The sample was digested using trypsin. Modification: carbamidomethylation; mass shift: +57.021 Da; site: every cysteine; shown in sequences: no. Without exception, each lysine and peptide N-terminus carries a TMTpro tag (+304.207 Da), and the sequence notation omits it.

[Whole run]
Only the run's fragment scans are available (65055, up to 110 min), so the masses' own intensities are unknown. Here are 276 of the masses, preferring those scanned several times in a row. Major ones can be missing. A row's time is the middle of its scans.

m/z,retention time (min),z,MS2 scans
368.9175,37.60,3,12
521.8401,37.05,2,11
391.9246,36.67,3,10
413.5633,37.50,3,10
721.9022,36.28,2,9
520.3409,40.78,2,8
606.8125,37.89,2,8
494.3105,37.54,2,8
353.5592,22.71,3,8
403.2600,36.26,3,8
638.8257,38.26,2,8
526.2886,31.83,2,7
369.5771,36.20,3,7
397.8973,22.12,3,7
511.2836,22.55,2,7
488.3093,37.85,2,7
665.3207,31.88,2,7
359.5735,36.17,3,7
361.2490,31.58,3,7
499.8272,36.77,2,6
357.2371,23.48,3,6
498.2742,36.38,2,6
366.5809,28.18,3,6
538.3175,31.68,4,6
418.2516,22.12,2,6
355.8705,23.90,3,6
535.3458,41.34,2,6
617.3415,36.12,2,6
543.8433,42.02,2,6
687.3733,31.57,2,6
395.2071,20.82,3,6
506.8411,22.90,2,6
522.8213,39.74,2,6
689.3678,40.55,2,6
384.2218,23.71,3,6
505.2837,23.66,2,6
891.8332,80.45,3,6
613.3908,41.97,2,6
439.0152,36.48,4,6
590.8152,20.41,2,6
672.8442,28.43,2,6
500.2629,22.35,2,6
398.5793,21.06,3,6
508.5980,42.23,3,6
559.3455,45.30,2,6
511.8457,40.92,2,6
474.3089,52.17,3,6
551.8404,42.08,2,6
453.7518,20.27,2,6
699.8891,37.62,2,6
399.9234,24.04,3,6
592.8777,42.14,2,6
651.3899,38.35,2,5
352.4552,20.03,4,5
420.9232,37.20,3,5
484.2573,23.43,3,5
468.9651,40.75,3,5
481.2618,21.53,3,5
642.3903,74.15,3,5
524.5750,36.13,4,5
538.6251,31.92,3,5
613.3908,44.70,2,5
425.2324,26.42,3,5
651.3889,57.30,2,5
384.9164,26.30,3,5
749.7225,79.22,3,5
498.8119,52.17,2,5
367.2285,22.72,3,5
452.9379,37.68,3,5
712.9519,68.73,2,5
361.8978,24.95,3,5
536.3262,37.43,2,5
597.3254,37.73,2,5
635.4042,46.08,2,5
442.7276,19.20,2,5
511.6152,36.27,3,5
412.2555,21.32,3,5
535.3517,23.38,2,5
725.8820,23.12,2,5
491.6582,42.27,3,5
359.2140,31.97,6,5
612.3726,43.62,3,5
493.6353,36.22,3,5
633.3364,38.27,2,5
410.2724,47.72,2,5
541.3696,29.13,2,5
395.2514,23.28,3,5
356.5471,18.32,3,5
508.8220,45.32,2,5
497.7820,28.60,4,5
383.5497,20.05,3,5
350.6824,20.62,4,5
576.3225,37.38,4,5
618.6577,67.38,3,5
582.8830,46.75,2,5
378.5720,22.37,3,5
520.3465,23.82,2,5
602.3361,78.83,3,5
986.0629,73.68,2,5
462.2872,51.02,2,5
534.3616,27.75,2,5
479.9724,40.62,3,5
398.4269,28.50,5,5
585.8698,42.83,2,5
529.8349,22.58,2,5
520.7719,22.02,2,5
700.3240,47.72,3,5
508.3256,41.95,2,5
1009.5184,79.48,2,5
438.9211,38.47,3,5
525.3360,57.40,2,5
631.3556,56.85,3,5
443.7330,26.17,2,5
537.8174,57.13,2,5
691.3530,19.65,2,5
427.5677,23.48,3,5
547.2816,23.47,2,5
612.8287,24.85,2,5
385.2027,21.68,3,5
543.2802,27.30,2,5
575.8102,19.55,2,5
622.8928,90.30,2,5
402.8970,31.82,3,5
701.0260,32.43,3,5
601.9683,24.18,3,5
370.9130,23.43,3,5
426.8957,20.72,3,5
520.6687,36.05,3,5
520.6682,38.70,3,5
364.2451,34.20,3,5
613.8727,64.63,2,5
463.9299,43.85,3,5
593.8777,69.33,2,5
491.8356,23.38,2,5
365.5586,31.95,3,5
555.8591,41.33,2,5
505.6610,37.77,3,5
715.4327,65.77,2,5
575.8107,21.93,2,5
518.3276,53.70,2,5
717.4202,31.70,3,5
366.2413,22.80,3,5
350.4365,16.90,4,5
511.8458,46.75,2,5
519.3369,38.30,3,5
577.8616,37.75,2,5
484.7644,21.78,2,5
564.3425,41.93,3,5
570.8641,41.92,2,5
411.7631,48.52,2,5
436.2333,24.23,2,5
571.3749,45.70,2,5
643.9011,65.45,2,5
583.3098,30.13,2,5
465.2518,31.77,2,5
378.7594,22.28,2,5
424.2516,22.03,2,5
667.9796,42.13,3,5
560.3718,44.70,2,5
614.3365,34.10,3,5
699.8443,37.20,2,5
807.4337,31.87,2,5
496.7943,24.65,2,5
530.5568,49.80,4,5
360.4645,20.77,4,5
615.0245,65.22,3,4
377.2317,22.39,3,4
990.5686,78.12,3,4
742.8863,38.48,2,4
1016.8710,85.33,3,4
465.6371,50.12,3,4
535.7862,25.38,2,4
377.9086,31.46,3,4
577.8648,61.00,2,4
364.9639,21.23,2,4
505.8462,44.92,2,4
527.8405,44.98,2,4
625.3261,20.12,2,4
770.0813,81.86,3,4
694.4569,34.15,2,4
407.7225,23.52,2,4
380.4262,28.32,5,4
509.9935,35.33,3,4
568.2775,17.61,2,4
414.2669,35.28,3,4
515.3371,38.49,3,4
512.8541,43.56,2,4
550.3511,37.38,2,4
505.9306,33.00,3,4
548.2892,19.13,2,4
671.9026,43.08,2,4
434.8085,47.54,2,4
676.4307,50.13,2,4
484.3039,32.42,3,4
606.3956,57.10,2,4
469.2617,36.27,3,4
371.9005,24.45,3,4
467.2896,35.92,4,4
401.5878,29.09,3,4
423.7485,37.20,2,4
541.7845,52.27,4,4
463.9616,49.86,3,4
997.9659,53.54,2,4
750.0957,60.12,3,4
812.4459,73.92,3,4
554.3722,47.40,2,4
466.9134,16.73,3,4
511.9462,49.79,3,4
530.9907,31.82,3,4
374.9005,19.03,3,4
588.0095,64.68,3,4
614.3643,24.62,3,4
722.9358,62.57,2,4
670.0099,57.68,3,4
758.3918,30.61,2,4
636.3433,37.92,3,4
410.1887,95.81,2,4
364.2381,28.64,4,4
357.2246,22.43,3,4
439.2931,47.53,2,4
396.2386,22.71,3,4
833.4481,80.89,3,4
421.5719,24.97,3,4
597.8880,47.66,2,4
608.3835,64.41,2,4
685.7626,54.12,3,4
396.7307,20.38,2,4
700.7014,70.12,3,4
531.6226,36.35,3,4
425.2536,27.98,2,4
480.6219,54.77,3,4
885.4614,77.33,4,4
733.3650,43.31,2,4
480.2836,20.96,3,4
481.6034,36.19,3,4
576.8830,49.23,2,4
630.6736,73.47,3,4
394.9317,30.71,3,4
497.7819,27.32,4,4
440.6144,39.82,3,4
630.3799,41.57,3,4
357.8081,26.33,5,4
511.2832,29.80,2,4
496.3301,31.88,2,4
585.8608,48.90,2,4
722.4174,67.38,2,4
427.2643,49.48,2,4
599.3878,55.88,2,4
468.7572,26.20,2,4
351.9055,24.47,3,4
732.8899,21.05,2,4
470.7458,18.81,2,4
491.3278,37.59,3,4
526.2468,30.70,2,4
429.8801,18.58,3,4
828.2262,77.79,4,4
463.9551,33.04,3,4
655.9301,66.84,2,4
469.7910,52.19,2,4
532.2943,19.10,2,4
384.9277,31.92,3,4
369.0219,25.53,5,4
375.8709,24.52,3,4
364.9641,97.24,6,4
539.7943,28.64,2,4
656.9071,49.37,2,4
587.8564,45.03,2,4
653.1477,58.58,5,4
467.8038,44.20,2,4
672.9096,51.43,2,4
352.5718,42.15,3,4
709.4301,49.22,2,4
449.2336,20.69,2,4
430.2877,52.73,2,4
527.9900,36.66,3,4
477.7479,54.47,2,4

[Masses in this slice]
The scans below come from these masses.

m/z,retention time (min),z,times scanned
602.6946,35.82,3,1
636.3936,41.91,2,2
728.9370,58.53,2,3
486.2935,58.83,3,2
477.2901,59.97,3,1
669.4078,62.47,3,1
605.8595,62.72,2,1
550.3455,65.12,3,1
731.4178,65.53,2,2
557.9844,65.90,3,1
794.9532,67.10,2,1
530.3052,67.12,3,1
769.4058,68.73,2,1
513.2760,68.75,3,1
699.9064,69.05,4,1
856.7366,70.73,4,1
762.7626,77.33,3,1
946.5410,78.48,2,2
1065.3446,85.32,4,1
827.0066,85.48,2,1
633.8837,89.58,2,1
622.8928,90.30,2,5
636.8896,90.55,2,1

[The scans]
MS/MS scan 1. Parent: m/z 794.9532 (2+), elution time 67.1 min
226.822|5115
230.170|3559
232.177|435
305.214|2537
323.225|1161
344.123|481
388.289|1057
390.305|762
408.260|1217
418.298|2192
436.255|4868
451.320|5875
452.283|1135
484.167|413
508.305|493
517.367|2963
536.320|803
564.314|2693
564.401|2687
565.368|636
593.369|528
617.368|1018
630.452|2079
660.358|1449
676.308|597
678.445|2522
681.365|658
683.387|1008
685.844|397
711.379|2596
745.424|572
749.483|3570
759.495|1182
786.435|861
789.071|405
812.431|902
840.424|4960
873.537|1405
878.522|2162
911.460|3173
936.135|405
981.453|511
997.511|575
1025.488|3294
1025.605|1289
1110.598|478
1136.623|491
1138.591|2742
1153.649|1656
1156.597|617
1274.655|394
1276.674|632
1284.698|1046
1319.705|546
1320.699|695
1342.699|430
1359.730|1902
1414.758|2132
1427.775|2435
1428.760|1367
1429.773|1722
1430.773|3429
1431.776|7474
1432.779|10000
Labelled peaks: y_1 451.320, y_2 564.401, y_3 678.445, y_4 749.483, y_5 878.522, y_6 1025.605, y_7 1153.649, b_1 436.255, b_2 564.314, b_3 711.379, b_4 840.424, b_5 911.460, b_6 1025.488, b_7 1138.591, y_7-NH3 1136.623, a_1 408.260, a_2 536.320, a_3 683.387, a_4 812.431, a_6 997.511, a_7 1110.598, precursor-NH3++ 786.435, tag ion 305.214
Ranking:
1. MQFEANLK, near certain

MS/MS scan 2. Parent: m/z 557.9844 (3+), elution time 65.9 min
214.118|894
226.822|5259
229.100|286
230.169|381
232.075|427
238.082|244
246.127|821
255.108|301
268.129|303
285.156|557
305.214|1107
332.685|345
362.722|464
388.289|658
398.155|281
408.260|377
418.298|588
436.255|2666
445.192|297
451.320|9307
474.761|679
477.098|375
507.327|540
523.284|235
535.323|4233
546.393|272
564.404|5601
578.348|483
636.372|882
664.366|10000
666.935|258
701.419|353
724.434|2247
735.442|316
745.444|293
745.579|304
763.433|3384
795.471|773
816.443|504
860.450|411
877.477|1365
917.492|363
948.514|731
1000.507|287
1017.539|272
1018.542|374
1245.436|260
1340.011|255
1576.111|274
Labelled peaks: y_1 451.320, y_2 564.404, y_3 724.434, y_3++ 362.722, y_4 795.471, b_1 436.255, b_2 535.323, b_3 664.366, b_4 763.433, b_5 877.477, b_6 948.514, y_2-H2O 546.393, b_5-NH3 860.450, a_1 408.260, a_2 507.327, a_3 636.372, a_4 735.442, VN internal 214.118, AC internal 232.075, VNA internal 285.156, tag ion 305.214
Ranking:
1. MVEVNACLK, near certain

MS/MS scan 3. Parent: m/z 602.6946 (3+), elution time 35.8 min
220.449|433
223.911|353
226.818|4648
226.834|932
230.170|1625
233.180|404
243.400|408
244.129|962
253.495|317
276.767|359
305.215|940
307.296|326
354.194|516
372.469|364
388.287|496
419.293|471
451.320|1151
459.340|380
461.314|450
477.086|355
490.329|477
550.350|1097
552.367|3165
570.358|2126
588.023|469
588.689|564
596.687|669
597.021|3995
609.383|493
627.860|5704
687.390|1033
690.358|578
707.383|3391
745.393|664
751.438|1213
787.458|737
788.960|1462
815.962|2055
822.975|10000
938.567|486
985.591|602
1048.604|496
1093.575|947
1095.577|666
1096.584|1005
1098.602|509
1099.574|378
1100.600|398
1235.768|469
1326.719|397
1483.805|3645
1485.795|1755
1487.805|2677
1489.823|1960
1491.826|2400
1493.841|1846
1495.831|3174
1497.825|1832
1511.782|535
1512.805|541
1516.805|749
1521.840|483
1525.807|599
Labelled peaks: y_1 451.320, y_2 552.367, y_4++ 550.350, b_1 461.314, b_3 707.383, b_3++ 354.194, b_5++ 627.860, b_3-NH3 690.358, precursor-H2O+++ 596.687, precursor-NH3+++ 597.021, tag ion 305.215
Ranking:
1. RMDKDTK, very likely

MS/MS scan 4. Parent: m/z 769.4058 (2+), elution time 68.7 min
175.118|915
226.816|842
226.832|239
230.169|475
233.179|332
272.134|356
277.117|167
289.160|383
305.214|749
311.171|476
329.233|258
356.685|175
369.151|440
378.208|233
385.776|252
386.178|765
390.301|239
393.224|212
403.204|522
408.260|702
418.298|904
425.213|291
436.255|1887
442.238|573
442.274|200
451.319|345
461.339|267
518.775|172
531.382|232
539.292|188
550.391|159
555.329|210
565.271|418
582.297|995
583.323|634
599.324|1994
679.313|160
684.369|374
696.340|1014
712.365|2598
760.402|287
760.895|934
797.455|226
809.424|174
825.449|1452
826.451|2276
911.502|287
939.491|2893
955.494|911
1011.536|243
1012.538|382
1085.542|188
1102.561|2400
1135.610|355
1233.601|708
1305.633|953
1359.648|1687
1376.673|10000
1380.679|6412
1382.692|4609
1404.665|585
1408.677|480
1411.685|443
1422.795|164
Labelled peaks: y_1 175.118, y_2 289.160, y_3 403.204, y_5 599.324, y_7 826.451, y_8 955.494, y_9 1102.561, b_1 436.255, b_2 583.323, b_3 712.365, b_4 825.449, b_5 939.491, b_7 1135.610, y_2-NH3 272.134, y_3-NH3 386.178, y_5-NH3 582.297, y_6-NH3 696.340, y_7-NH3 809.424, y_9-NH3 1085.542, a_1 408.260, a_2 555.329, a_3 684.369, a_4 797.455, a_5 911.502, precursor-H2O++ 760.402, precursor-NH3++ 760.895, FE internal 277.117, NPV internal 311.171, NPVN internal 425.213, tag ion 305.214
Ranking:
1. MFEINPVNNR, near certain

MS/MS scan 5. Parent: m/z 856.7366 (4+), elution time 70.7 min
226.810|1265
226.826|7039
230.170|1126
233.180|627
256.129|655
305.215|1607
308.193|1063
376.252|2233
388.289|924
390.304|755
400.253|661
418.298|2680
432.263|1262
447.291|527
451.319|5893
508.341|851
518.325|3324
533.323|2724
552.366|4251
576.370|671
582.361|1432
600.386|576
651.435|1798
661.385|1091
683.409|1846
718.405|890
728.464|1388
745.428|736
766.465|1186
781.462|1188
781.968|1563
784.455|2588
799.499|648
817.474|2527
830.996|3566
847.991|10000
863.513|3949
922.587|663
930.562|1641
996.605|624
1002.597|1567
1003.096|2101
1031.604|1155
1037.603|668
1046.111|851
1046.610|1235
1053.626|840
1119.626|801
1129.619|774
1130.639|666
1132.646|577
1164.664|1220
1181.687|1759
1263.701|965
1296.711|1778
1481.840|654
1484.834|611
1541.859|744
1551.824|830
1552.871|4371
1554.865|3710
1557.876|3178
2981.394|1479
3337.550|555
Labelled peaks: y_1 451.319, y_2 552.366, y_3 651.435, y_4 766.465, y_5 863.513, y_5++ 432.263, b_1 376.252, b_2 447.291, b_3 518.325, b_5 728.464, b_6 799.499, b_9 1129.619, b_10++ 781.462, b_11++ 830.996, b_14++ 1002.597, b_15++ 1046.111, b_15-NH3++ 1037.603, b_18-H2O++ 1164.664, SPA internal 256.129, tag ion 305.215, b_10++ isotope 781.968, b_14++ isotope 1003.096, b_15++ isotope 1046.610
Ranking:
1. AAAPIAQSN(deam)KVPFVSPASTNPDVTK, very likely
2. AAAPIAQ(deam)SNKVPFVSPASTNPDVTK, long shot
The fragments leave the site open.

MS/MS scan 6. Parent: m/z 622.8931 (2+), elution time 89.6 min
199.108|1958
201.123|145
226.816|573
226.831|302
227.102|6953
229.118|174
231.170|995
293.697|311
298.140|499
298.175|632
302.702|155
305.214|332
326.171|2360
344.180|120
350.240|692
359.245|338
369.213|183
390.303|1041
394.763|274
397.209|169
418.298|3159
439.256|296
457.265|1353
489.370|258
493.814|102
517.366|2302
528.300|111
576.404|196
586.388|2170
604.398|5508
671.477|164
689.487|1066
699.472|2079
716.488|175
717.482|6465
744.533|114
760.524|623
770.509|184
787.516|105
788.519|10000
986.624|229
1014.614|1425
Labelled peaks: y_2 231.170, y_4 457.265, y_5 528.300, b_1 418.298, b_2 517.366, b_3 604.398, b_4 717.482, b_5 788.519, b_7 1014.614, y_4-H2O 439.256, b_3-H2O 586.388, b_4-H2O 699.472, b_5-H2O 770.509, a_1 390.303, a_2 489.370, a_3 576.404, a_4 689.487, a_5 760.524, a_7 986.624, PE-CO internal 199.108, SL internal 201.123, PE internal 227.102, EV internal 229.118, APE internal 298.140, PEV internal 326.171, SLAP internal 369.213, APEV internal 397.209, tag ion 305.214
Ranking:
1. IVSLAPEVL, near certain

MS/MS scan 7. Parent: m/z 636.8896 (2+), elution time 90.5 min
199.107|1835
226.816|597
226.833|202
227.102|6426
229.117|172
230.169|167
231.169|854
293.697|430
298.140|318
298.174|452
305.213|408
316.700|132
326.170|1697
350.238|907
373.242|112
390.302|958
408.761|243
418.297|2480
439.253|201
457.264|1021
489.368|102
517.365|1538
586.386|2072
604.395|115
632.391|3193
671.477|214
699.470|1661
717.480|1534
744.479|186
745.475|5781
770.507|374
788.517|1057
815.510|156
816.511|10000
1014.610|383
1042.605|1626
Relative to scan 6, this peptide measures about 27.99 Da heavier. Shared peaks include scan 6's b_1, b_2, y_2 and y_4. Shifted by that mass: scan 6's b_3 to 632.391, b_4 to 745.475, b_5 to 816.511, b_7 to 1042.605.
Labelled peaks: y_2 231.169, y_4 457.264, b_1 418.297, b_2 517.365, b_3 632.391, b_4 745.475, b_5 816.511, b_7 1042.605, y_4-H2O 439.253, a_1 390.302, a_2 489.368, a_3 604.395, a_4 717.480, a_5 788.517, a_7 1014.610, PE-CO internal 199.107, PE internal 227.102, S(fo)L internal 229.117, APE internal 298.140, PEV internal 326.170, tag ion 305.213
Ranking:
1. IVS(fo)LAPEVL, very likely

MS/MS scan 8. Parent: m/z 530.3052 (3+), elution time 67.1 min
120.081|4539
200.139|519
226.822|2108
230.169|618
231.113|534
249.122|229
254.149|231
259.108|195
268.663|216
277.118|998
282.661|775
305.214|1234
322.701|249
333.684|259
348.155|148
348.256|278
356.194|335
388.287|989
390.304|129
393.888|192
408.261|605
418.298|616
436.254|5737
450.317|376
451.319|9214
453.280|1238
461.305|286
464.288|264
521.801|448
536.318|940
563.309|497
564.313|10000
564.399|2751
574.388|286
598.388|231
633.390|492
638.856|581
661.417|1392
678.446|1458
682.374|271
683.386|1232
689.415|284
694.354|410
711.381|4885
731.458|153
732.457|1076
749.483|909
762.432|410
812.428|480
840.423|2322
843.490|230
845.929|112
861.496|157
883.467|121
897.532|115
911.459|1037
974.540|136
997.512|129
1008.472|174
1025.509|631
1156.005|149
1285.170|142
Same neutral mass as scan 1, at another charge and at about the same time. Shared peaks include that scan's b_3, b_4, b_5, b_6, y_1, y_2, y_3 and y_4.
Labelled peaks: y_1 451.319, y_2 564.399, y_3 678.446, y_4 749.483, b_1 436.254, b_2 564.313, b_3 711.381, b_4 840.423, b_5 911.459, b_6 1025.509, y_3-NH3 661.417, y_4-NH3 732.457, y_5-NH3 861.496, b_3-NH3 694.354, b_6-NH3 1008.472, a_1 408.261, a_2 536.318, a_3 683.386, a_4 812.428, a_5 883.467, a_6 997.512, FE-CO internal 249.122, FE-H2O internal 259.108, FE internal 277.118, FEA internal 348.155, immonium F 120.081, tag ion 305.214
Ranking:
1. MQFEANLK, near certain

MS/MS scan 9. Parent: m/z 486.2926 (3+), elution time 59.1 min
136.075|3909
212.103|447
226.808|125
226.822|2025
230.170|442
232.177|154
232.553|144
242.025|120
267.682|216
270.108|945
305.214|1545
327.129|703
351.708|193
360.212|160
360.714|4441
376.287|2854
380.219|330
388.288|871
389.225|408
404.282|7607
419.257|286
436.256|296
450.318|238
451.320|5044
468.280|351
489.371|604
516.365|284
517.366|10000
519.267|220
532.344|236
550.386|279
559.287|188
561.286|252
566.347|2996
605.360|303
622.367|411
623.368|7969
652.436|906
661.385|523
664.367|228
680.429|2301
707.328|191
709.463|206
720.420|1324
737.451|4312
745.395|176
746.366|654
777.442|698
Labelled peaks: y_1 451.320, y_2 566.347, y_3 623.368, y_4 720.420, y_4++ 360.714, y_5 777.442, y_5++ 389.225, b_1 404.282, b_2 517.366, b_3 680.429, b_4 737.451, y_3-H2O 605.360, y_4-H2O++ 351.708, y_5-H2O++ 380.219, a_1 376.287, a_2 489.371, a_3 652.436, GPG internal 212.103, PGD internal 270.108, GPGD internal 327.129, immonium Y 136.075, tag ion 305.214
Ranking:
1. VLYGPGDK, near certain

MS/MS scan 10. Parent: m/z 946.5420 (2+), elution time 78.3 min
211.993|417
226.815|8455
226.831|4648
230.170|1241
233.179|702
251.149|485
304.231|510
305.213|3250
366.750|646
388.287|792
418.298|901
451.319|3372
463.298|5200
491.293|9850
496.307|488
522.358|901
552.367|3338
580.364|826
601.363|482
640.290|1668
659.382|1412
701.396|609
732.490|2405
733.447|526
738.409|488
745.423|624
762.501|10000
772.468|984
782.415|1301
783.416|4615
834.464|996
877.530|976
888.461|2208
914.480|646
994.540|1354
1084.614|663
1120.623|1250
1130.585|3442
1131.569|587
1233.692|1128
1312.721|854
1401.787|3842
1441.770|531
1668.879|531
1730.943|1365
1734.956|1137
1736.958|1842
Labelled peaks: y_1 451.319, y_2 552.367, y_4 762.501, y_5 877.530, y_7 1120.623, y_8 1233.692, y_10 1401.787, y_10++ 701.396, b_1 491.293, b_3 659.382, b_4 772.468, b_7 1130.585, b_10 1441.770, a_1 463.298, PALNED internal 640.290, tag ion 305.213
Ranking:
1. WPALNEDPITK, near certain

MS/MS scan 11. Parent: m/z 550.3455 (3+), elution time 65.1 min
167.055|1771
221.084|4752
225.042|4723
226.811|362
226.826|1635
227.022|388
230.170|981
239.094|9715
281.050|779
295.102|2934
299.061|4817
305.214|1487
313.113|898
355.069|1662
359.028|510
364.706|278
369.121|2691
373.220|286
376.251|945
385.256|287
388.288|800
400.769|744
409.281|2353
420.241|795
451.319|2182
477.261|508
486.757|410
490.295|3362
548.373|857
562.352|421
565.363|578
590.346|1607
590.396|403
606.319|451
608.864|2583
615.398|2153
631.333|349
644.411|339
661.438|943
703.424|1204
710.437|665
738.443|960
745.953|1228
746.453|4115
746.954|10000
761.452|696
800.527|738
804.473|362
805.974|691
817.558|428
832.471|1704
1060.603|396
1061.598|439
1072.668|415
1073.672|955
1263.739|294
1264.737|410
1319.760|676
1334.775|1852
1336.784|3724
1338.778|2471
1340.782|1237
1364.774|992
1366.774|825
Labelled peaks: y_1 451.319, y_4 817.558, y_4++ 409.281, y_8++ 615.398, b_1 420.241, b_2 477.261, b_3 590.346, b_4 703.424, b_5 832.471, y_2-NH3 590.396, y_4-NH3 800.527, y_4-NH3++ 400.769, a_3 562.352, a_5 804.473, tag ion 305.214
Ranking:
1. DGLLEPLRK, near certain

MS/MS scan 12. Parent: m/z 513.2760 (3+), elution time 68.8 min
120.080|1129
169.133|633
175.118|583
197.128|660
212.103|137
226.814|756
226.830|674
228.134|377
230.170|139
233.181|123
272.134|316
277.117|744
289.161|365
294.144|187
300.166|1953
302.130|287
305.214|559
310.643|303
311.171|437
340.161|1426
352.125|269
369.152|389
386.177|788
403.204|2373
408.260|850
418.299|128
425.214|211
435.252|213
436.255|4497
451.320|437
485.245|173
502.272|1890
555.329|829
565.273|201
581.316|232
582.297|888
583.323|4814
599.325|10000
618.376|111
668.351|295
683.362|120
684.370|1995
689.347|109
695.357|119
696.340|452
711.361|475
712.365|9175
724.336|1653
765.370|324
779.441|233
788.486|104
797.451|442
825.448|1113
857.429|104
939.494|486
Same neutral mass as scan 4, at another charge and at about the same time. Recurring here: that scan's b_2, b_3, b_4, b_5, y_1, y_2, y_3 and y_5.
Labelled peaks: y_1 175.118, y_2 289.161, y_3 403.204, y_4 502.272, y_5 599.325, y_5++ 300.166, b_1 436.255, b_2 583.323, b_3 712.365, b_4 825.448, b_5 939.494, y_2-NH3 272.134, y_3-NH3 386.177, y_4-NH3 485.245, y_5-NH3 582.297, y_6-NH3 696.340, a_1 408.260, a_2 555.329, a_3 684.370, a_4 797.451, PV-CO internal 169.133, PV internal 197.128, NP internal 212.103, IN internal 228.134, FE internal 277.117, NPV internal 311.171, NPVN internal 425.214, immonium F 120.080, tag ion 305.214
Ranking:
1. MFEINPVNNR, near certain

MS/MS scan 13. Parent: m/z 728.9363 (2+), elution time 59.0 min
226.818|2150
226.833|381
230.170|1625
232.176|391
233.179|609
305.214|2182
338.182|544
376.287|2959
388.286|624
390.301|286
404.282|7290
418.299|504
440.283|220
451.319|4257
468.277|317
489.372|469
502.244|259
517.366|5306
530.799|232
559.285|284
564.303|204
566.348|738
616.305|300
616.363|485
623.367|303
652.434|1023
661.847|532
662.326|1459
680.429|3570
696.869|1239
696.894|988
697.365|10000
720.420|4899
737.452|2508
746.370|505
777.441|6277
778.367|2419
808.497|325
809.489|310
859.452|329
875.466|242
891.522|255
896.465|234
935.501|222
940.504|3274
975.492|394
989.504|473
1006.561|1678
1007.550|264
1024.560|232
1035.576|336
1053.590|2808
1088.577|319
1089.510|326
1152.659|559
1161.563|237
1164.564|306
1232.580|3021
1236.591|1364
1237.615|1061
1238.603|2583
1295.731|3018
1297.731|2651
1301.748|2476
Same neutral mass as scan 9, at another charge and at about the same time. Shared peaks include scan 9's b_2, b_3, b_4, y_1, y_2, y_3, y_4 and y_5.
Labelled peaks: y_1 451.319, y_2 566.348, y_3 623.367, y_4 720.420, y_5 777.441, y_6 940.504, y_7 1053.590, b_1 404.282, b_2 517.366, b_3 680.429, b_4 737.452, b_6 891.522, b_7 1006.561, y_7-H2O 1035.576, a_1 376.287, a_2 489.372, a_3 652.434, tag ion 305.214
Ranking:
1. VLYGPGDK, near certain

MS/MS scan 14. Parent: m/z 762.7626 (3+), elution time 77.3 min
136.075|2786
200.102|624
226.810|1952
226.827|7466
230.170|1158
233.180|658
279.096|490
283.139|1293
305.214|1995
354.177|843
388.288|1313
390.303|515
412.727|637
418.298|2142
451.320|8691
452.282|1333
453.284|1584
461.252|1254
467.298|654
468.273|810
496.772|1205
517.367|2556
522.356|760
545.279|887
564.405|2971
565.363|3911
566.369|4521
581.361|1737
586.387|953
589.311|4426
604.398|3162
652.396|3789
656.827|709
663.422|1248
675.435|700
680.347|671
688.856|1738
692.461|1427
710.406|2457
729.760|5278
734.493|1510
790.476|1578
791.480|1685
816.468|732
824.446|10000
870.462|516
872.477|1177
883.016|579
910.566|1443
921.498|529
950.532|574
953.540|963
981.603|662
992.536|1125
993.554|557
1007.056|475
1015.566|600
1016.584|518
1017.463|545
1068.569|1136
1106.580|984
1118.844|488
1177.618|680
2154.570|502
Labelled peaks: y_1 451.320, y_2 564.405, y_3 692.461, y_5 910.566, y_6 981.603, b_1 468.273, b_2 581.361, b_3 710.406, b_4 824.446, b_5 921.498, b_6 992.536, b_7 1106.580, b_8 1177.618, y_3-NH3 675.435, NPA internal 283.139, PANA internal 354.177, immonium Y 136.075, tag ion 305.214
Ranking:
1. YLENPANAQAFAQLK, near certain
Likely interfering peptide: LVSWYDNETGYSNK [z=3] - b_2 517.367, y_2 565.363, b_3 604.398, y_3 652.396, b_4 790.476, y_5 872.477, b_5 953.540, b_6 1068.569

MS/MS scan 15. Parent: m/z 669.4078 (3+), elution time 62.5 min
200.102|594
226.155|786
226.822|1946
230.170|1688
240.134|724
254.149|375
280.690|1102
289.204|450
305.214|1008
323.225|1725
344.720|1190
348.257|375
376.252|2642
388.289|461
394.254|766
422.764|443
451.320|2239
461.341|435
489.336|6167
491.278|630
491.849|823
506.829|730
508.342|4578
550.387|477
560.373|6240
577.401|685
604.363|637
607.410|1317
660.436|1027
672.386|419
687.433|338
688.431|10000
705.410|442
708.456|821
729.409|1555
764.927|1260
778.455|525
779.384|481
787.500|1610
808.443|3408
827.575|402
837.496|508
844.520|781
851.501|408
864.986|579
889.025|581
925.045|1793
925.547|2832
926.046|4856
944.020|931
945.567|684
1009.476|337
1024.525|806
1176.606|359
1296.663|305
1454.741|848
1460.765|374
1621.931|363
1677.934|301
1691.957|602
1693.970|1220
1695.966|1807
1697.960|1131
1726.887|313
Labelled peaks: y_1 451.320, y_2 550.387, y_3++ 491.849, b_2 491.278, b_3 604.363, b_4 705.410, b_7 1024.525, b_9++ 778.455, tag ion 305.214
Ranking:
1. GEITFGDKVK, very likely

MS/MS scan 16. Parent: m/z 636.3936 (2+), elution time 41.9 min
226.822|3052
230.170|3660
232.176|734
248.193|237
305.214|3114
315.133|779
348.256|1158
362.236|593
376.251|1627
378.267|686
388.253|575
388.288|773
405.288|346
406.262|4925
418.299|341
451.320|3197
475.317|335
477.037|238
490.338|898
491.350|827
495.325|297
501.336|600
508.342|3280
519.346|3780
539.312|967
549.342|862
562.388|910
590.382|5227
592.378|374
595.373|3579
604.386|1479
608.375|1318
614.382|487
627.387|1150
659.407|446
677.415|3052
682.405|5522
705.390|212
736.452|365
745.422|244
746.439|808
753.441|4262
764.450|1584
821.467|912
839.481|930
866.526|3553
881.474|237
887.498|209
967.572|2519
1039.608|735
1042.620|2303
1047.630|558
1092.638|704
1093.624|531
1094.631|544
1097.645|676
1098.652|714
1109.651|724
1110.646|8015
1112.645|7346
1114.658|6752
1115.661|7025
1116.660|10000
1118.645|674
Labelled peaks: y_1 451.320, y_2 508.342, y_3 595.373, y_4 682.405, y_5 753.441, y_6 866.526, b_1 406.262, b_2 519.346, b_3 590.382, b_4 677.415, b_5 764.450, b_6 821.467, b_2-H2O 501.336, b_4-H2O 659.407, b_5-H2O 746.439, a_1 378.267, a_2 491.350, a_3 562.388, a_5 736.452, precursor-H2O++ 627.387, tag ion 305.214
Ranking:
1. TLASSGK, near certain

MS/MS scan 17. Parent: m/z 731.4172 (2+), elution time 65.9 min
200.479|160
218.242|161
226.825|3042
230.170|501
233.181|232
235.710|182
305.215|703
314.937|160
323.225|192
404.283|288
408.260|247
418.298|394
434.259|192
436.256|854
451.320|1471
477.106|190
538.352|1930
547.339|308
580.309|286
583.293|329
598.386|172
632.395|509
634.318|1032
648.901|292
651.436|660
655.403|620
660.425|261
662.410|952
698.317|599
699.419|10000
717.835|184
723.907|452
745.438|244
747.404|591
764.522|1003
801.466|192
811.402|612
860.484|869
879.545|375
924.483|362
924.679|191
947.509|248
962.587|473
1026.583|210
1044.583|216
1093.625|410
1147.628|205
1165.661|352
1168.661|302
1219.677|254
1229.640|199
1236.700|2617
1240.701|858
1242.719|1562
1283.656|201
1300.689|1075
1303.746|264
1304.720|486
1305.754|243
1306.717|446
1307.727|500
Labelled peaks: y_1 451.320, y_2 538.352, y_3 651.436, y_4 764.522, y_5 879.545, y_6 1026.583, b_1 436.256, b_2 583.293, b_3 698.317, b_4 811.402, b_5 924.483, y_6-CH4SO 962.587, b_3-CH4SO 634.318, b_4-CH4SO 747.404, b_5-CH4SO 860.484, a_1 408.260, precursor-CH4SO++ 699.419, tag ion 305.215
Ranking:
1. MM(ox)DLISK, near certain

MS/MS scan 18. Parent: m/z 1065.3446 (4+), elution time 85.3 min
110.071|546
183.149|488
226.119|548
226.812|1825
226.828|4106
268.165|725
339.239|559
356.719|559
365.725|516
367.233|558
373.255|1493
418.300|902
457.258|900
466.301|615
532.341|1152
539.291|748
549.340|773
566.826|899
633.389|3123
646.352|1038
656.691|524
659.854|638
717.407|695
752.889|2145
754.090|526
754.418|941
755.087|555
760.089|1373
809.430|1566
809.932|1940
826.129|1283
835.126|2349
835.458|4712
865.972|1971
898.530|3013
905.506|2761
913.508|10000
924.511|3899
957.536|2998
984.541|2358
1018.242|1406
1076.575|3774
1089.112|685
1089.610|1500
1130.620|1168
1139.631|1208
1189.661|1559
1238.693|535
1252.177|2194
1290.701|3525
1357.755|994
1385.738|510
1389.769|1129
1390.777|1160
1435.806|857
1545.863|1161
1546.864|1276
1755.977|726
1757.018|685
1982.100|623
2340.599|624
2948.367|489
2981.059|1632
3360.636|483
Labelled peaks: y_3 373.255, y_6 646.352, y_9 913.508, y_9++ 457.258, y_10 1076.575, y_12 1290.701, y_13 1389.769, y_15 1545.863, b_1 418.300, b_2 532.341, b_3 633.389, b_6 898.530, b_8++ 566.826, b_9 1189.661, b_10++ 659.854, b_12++ 752.889, b_13++ 809.430, b_14++ 865.972, b_18++ 1089.112, b_19++ 1139.631, b_19+++ 760.089, b_21++ 1252.177, b_21+++ 835.126, y_21-NH3++ 1089.610, b_19-H2O++ 1130.620, PQ internal 226.119, PIG internal 268.165, PIGV internal 367.233, PIGVV internal 466.301, immonium H 110.071, b_13++ isotope 809.932, b_21+++ isotope 835.458, y_13 isotope 1390.777, y_15 isotope 1546.864
Ranking:
1. LNTPPAPHGEGELIVHPITPQPIGVVTIYPGISADVVR, near certain

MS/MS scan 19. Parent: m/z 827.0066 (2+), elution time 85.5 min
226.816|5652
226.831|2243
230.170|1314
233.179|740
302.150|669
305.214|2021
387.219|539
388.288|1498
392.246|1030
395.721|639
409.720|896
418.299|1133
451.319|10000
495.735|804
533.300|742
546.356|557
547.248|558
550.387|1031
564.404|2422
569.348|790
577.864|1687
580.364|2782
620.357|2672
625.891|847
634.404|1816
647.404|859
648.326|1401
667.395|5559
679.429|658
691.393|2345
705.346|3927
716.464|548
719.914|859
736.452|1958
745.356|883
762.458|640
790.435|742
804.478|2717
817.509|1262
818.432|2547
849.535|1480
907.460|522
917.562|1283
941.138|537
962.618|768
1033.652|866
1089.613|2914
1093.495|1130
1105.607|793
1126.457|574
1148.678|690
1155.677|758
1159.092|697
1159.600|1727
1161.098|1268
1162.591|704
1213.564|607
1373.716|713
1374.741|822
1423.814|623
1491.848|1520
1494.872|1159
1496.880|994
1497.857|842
Labelled peaks: y_1 451.319, y_2 564.404, y_3 679.429, y_4 736.452, y_5 849.535, y_6 962.618, y_7 1033.652, y_8 1148.678, b_1 392.246, b_3 620.357, b_4 691.393, b_5 804.478, b_6 917.562, b_8 1089.613, tag ion 305.214
Ranking:
1. SLDAIIGDIK, near certain

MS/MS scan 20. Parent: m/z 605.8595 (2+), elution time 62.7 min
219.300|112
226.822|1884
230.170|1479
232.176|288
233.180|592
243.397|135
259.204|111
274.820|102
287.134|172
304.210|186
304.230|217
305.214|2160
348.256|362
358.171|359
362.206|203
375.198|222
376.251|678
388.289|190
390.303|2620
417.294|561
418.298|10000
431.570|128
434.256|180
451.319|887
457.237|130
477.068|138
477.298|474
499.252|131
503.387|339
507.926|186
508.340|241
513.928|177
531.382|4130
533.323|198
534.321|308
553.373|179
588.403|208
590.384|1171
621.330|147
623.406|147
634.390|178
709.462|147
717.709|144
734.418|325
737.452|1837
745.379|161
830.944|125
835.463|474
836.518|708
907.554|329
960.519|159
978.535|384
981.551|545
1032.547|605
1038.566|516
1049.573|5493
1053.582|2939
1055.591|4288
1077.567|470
Labelled peaks: y_3 375.198, y_5 621.330, y_6 734.418, y_7 835.463, b_1 376.251, b_2 477.298, b_3 590.384, b_4 737.452, b_5 836.518, b_6 907.554, y_2-NH3 287.134, y_3-NH3 358.171, y_4-NH3 457.237, a_1 348.256, tag ion 305.214
Ranking:
1. ATLFVAER, very likely

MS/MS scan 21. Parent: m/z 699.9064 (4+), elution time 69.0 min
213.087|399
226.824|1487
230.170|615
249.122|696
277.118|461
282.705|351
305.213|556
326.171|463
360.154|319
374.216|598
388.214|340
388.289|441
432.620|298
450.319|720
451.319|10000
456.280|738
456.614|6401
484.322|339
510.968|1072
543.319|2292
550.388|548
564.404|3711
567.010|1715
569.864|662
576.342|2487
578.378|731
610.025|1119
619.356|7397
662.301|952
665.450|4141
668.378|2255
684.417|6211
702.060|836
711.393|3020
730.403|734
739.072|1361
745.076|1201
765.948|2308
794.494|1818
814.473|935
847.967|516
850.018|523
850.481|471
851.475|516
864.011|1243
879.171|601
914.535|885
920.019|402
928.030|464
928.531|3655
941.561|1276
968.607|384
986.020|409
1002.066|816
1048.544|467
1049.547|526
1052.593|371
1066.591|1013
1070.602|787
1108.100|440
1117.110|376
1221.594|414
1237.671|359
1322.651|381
Labelled peaks: y_1 451.319, y_2 564.404, y_2++ 282.705, y_3 665.450, y_4 794.494, y_5 941.561, y_6 1070.602, b_4++ 578.378, b_6++ 684.417, b_6+++ 456.614, b_7++ 765.948, b_7+++ 510.968, b_8++ 814.473, b_8+++ 543.319, b_9++ 864.011, b_9+++ 576.342, b_10++ 928.531, b_10+++ 619.356, b_11++ 1002.066, b_11+++ 668.378, b_12++ 1066.591, b_12+++ 711.393, b_13++ 1117.110, b_13+++ 745.076, y_6-H2O 1052.593, b_4-NH3++ 569.864, b_10-NH3++ 920.019, b_13-H2O++ 1108.100, PD internal 213.087, EF-CO internal 249.122, EF internal 277.118, PVE internal 326.171, tag ion 305.213
Ranking:
1. RVYKPDYPVEFETIK, near certain

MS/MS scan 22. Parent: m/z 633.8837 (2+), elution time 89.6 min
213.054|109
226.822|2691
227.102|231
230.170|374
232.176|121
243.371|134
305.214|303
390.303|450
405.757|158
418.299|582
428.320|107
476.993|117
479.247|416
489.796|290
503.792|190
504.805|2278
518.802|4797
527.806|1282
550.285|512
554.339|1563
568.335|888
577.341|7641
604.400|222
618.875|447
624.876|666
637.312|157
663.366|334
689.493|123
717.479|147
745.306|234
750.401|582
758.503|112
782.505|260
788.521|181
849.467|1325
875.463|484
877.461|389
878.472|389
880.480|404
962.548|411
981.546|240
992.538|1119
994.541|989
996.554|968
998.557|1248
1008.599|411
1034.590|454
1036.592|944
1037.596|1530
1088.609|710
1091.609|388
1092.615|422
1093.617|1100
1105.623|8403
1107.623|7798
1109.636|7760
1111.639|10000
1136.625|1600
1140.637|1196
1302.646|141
Labelled peaks: y_4 479.247, y_5 550.285, y_6 663.366, y_7 750.401, y_8 849.467, b_1 418.299, b_3 604.400, b_4 717.479, b_5 788.521, b_7 1036.592, a_1 390.303, a_7 1008.599, precursor-H2O++ 624.876, tag ion 305.214
Ranking:
1. IVSLAPEVL with a sodium ion in place of a proton (+21.982 Da) (unlocalised), toss-up

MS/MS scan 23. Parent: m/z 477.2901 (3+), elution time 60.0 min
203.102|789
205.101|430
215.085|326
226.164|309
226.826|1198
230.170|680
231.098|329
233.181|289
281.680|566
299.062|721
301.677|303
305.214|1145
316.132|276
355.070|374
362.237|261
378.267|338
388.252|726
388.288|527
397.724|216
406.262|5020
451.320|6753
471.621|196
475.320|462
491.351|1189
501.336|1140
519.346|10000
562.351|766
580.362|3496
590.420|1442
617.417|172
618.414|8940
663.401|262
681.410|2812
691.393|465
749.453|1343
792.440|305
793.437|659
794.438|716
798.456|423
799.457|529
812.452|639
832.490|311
Labelled peaks: y_1 451.320, y_1++ 226.164, y_2 580.362, y_3 681.410, y_4 812.452, b_1 406.262, b_2 519.346, b_3 618.414, b_4 749.453, y_2-H2O 562.351, y_2-H2O++ 281.680, y_3-H2O 663.401, y_4-H2O 794.438, y_4-H2O++ 397.724, b_2-H2O 501.336, b_5-H2O 832.490, a_1 378.267, a_2 491.351, a_3 590.420, TE-CO internal 203.102, TE internal 231.098, tag ion 305.214
Ranking:
1. TLVMTEK, near certain

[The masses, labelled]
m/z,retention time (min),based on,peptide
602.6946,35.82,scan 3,RMDKDTK
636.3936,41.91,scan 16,TLASSGK
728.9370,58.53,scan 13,VLYGPGDK
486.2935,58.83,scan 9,VLYGPGDK
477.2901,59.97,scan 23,TLVMTEK
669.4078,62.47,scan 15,GEITFGDKVK
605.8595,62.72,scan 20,ATLFVAER
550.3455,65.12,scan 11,DGLLEPLRK
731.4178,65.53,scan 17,MM(ox)DLISK
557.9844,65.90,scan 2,MVEVNACLK
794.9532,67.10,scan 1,MQFEANLK
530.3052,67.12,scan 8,MQFEANLK
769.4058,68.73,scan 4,MFEINPVNNR
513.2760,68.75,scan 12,MFEINPVNNR
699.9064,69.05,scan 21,RVYKPDYPVEFETIK
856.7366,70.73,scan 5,AAAPIAQSN(deam)KVPFVSPASTNPDVTK (site uncertain)
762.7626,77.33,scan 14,YLENPANAQAFAQLK
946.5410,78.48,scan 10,WPALNEDPITK
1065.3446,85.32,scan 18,LNTPPAPHGEGELIVHPITPQPIGVVTIYPGISADVVR
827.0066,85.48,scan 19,SLDAIIGDIK
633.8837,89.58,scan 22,IVSLAPEVL + a sodium ion in place of a proton (+21.982 Da) (site open) (only a guess)
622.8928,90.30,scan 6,IVSLAPEVL
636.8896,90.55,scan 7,IVS(fo)LAPEVL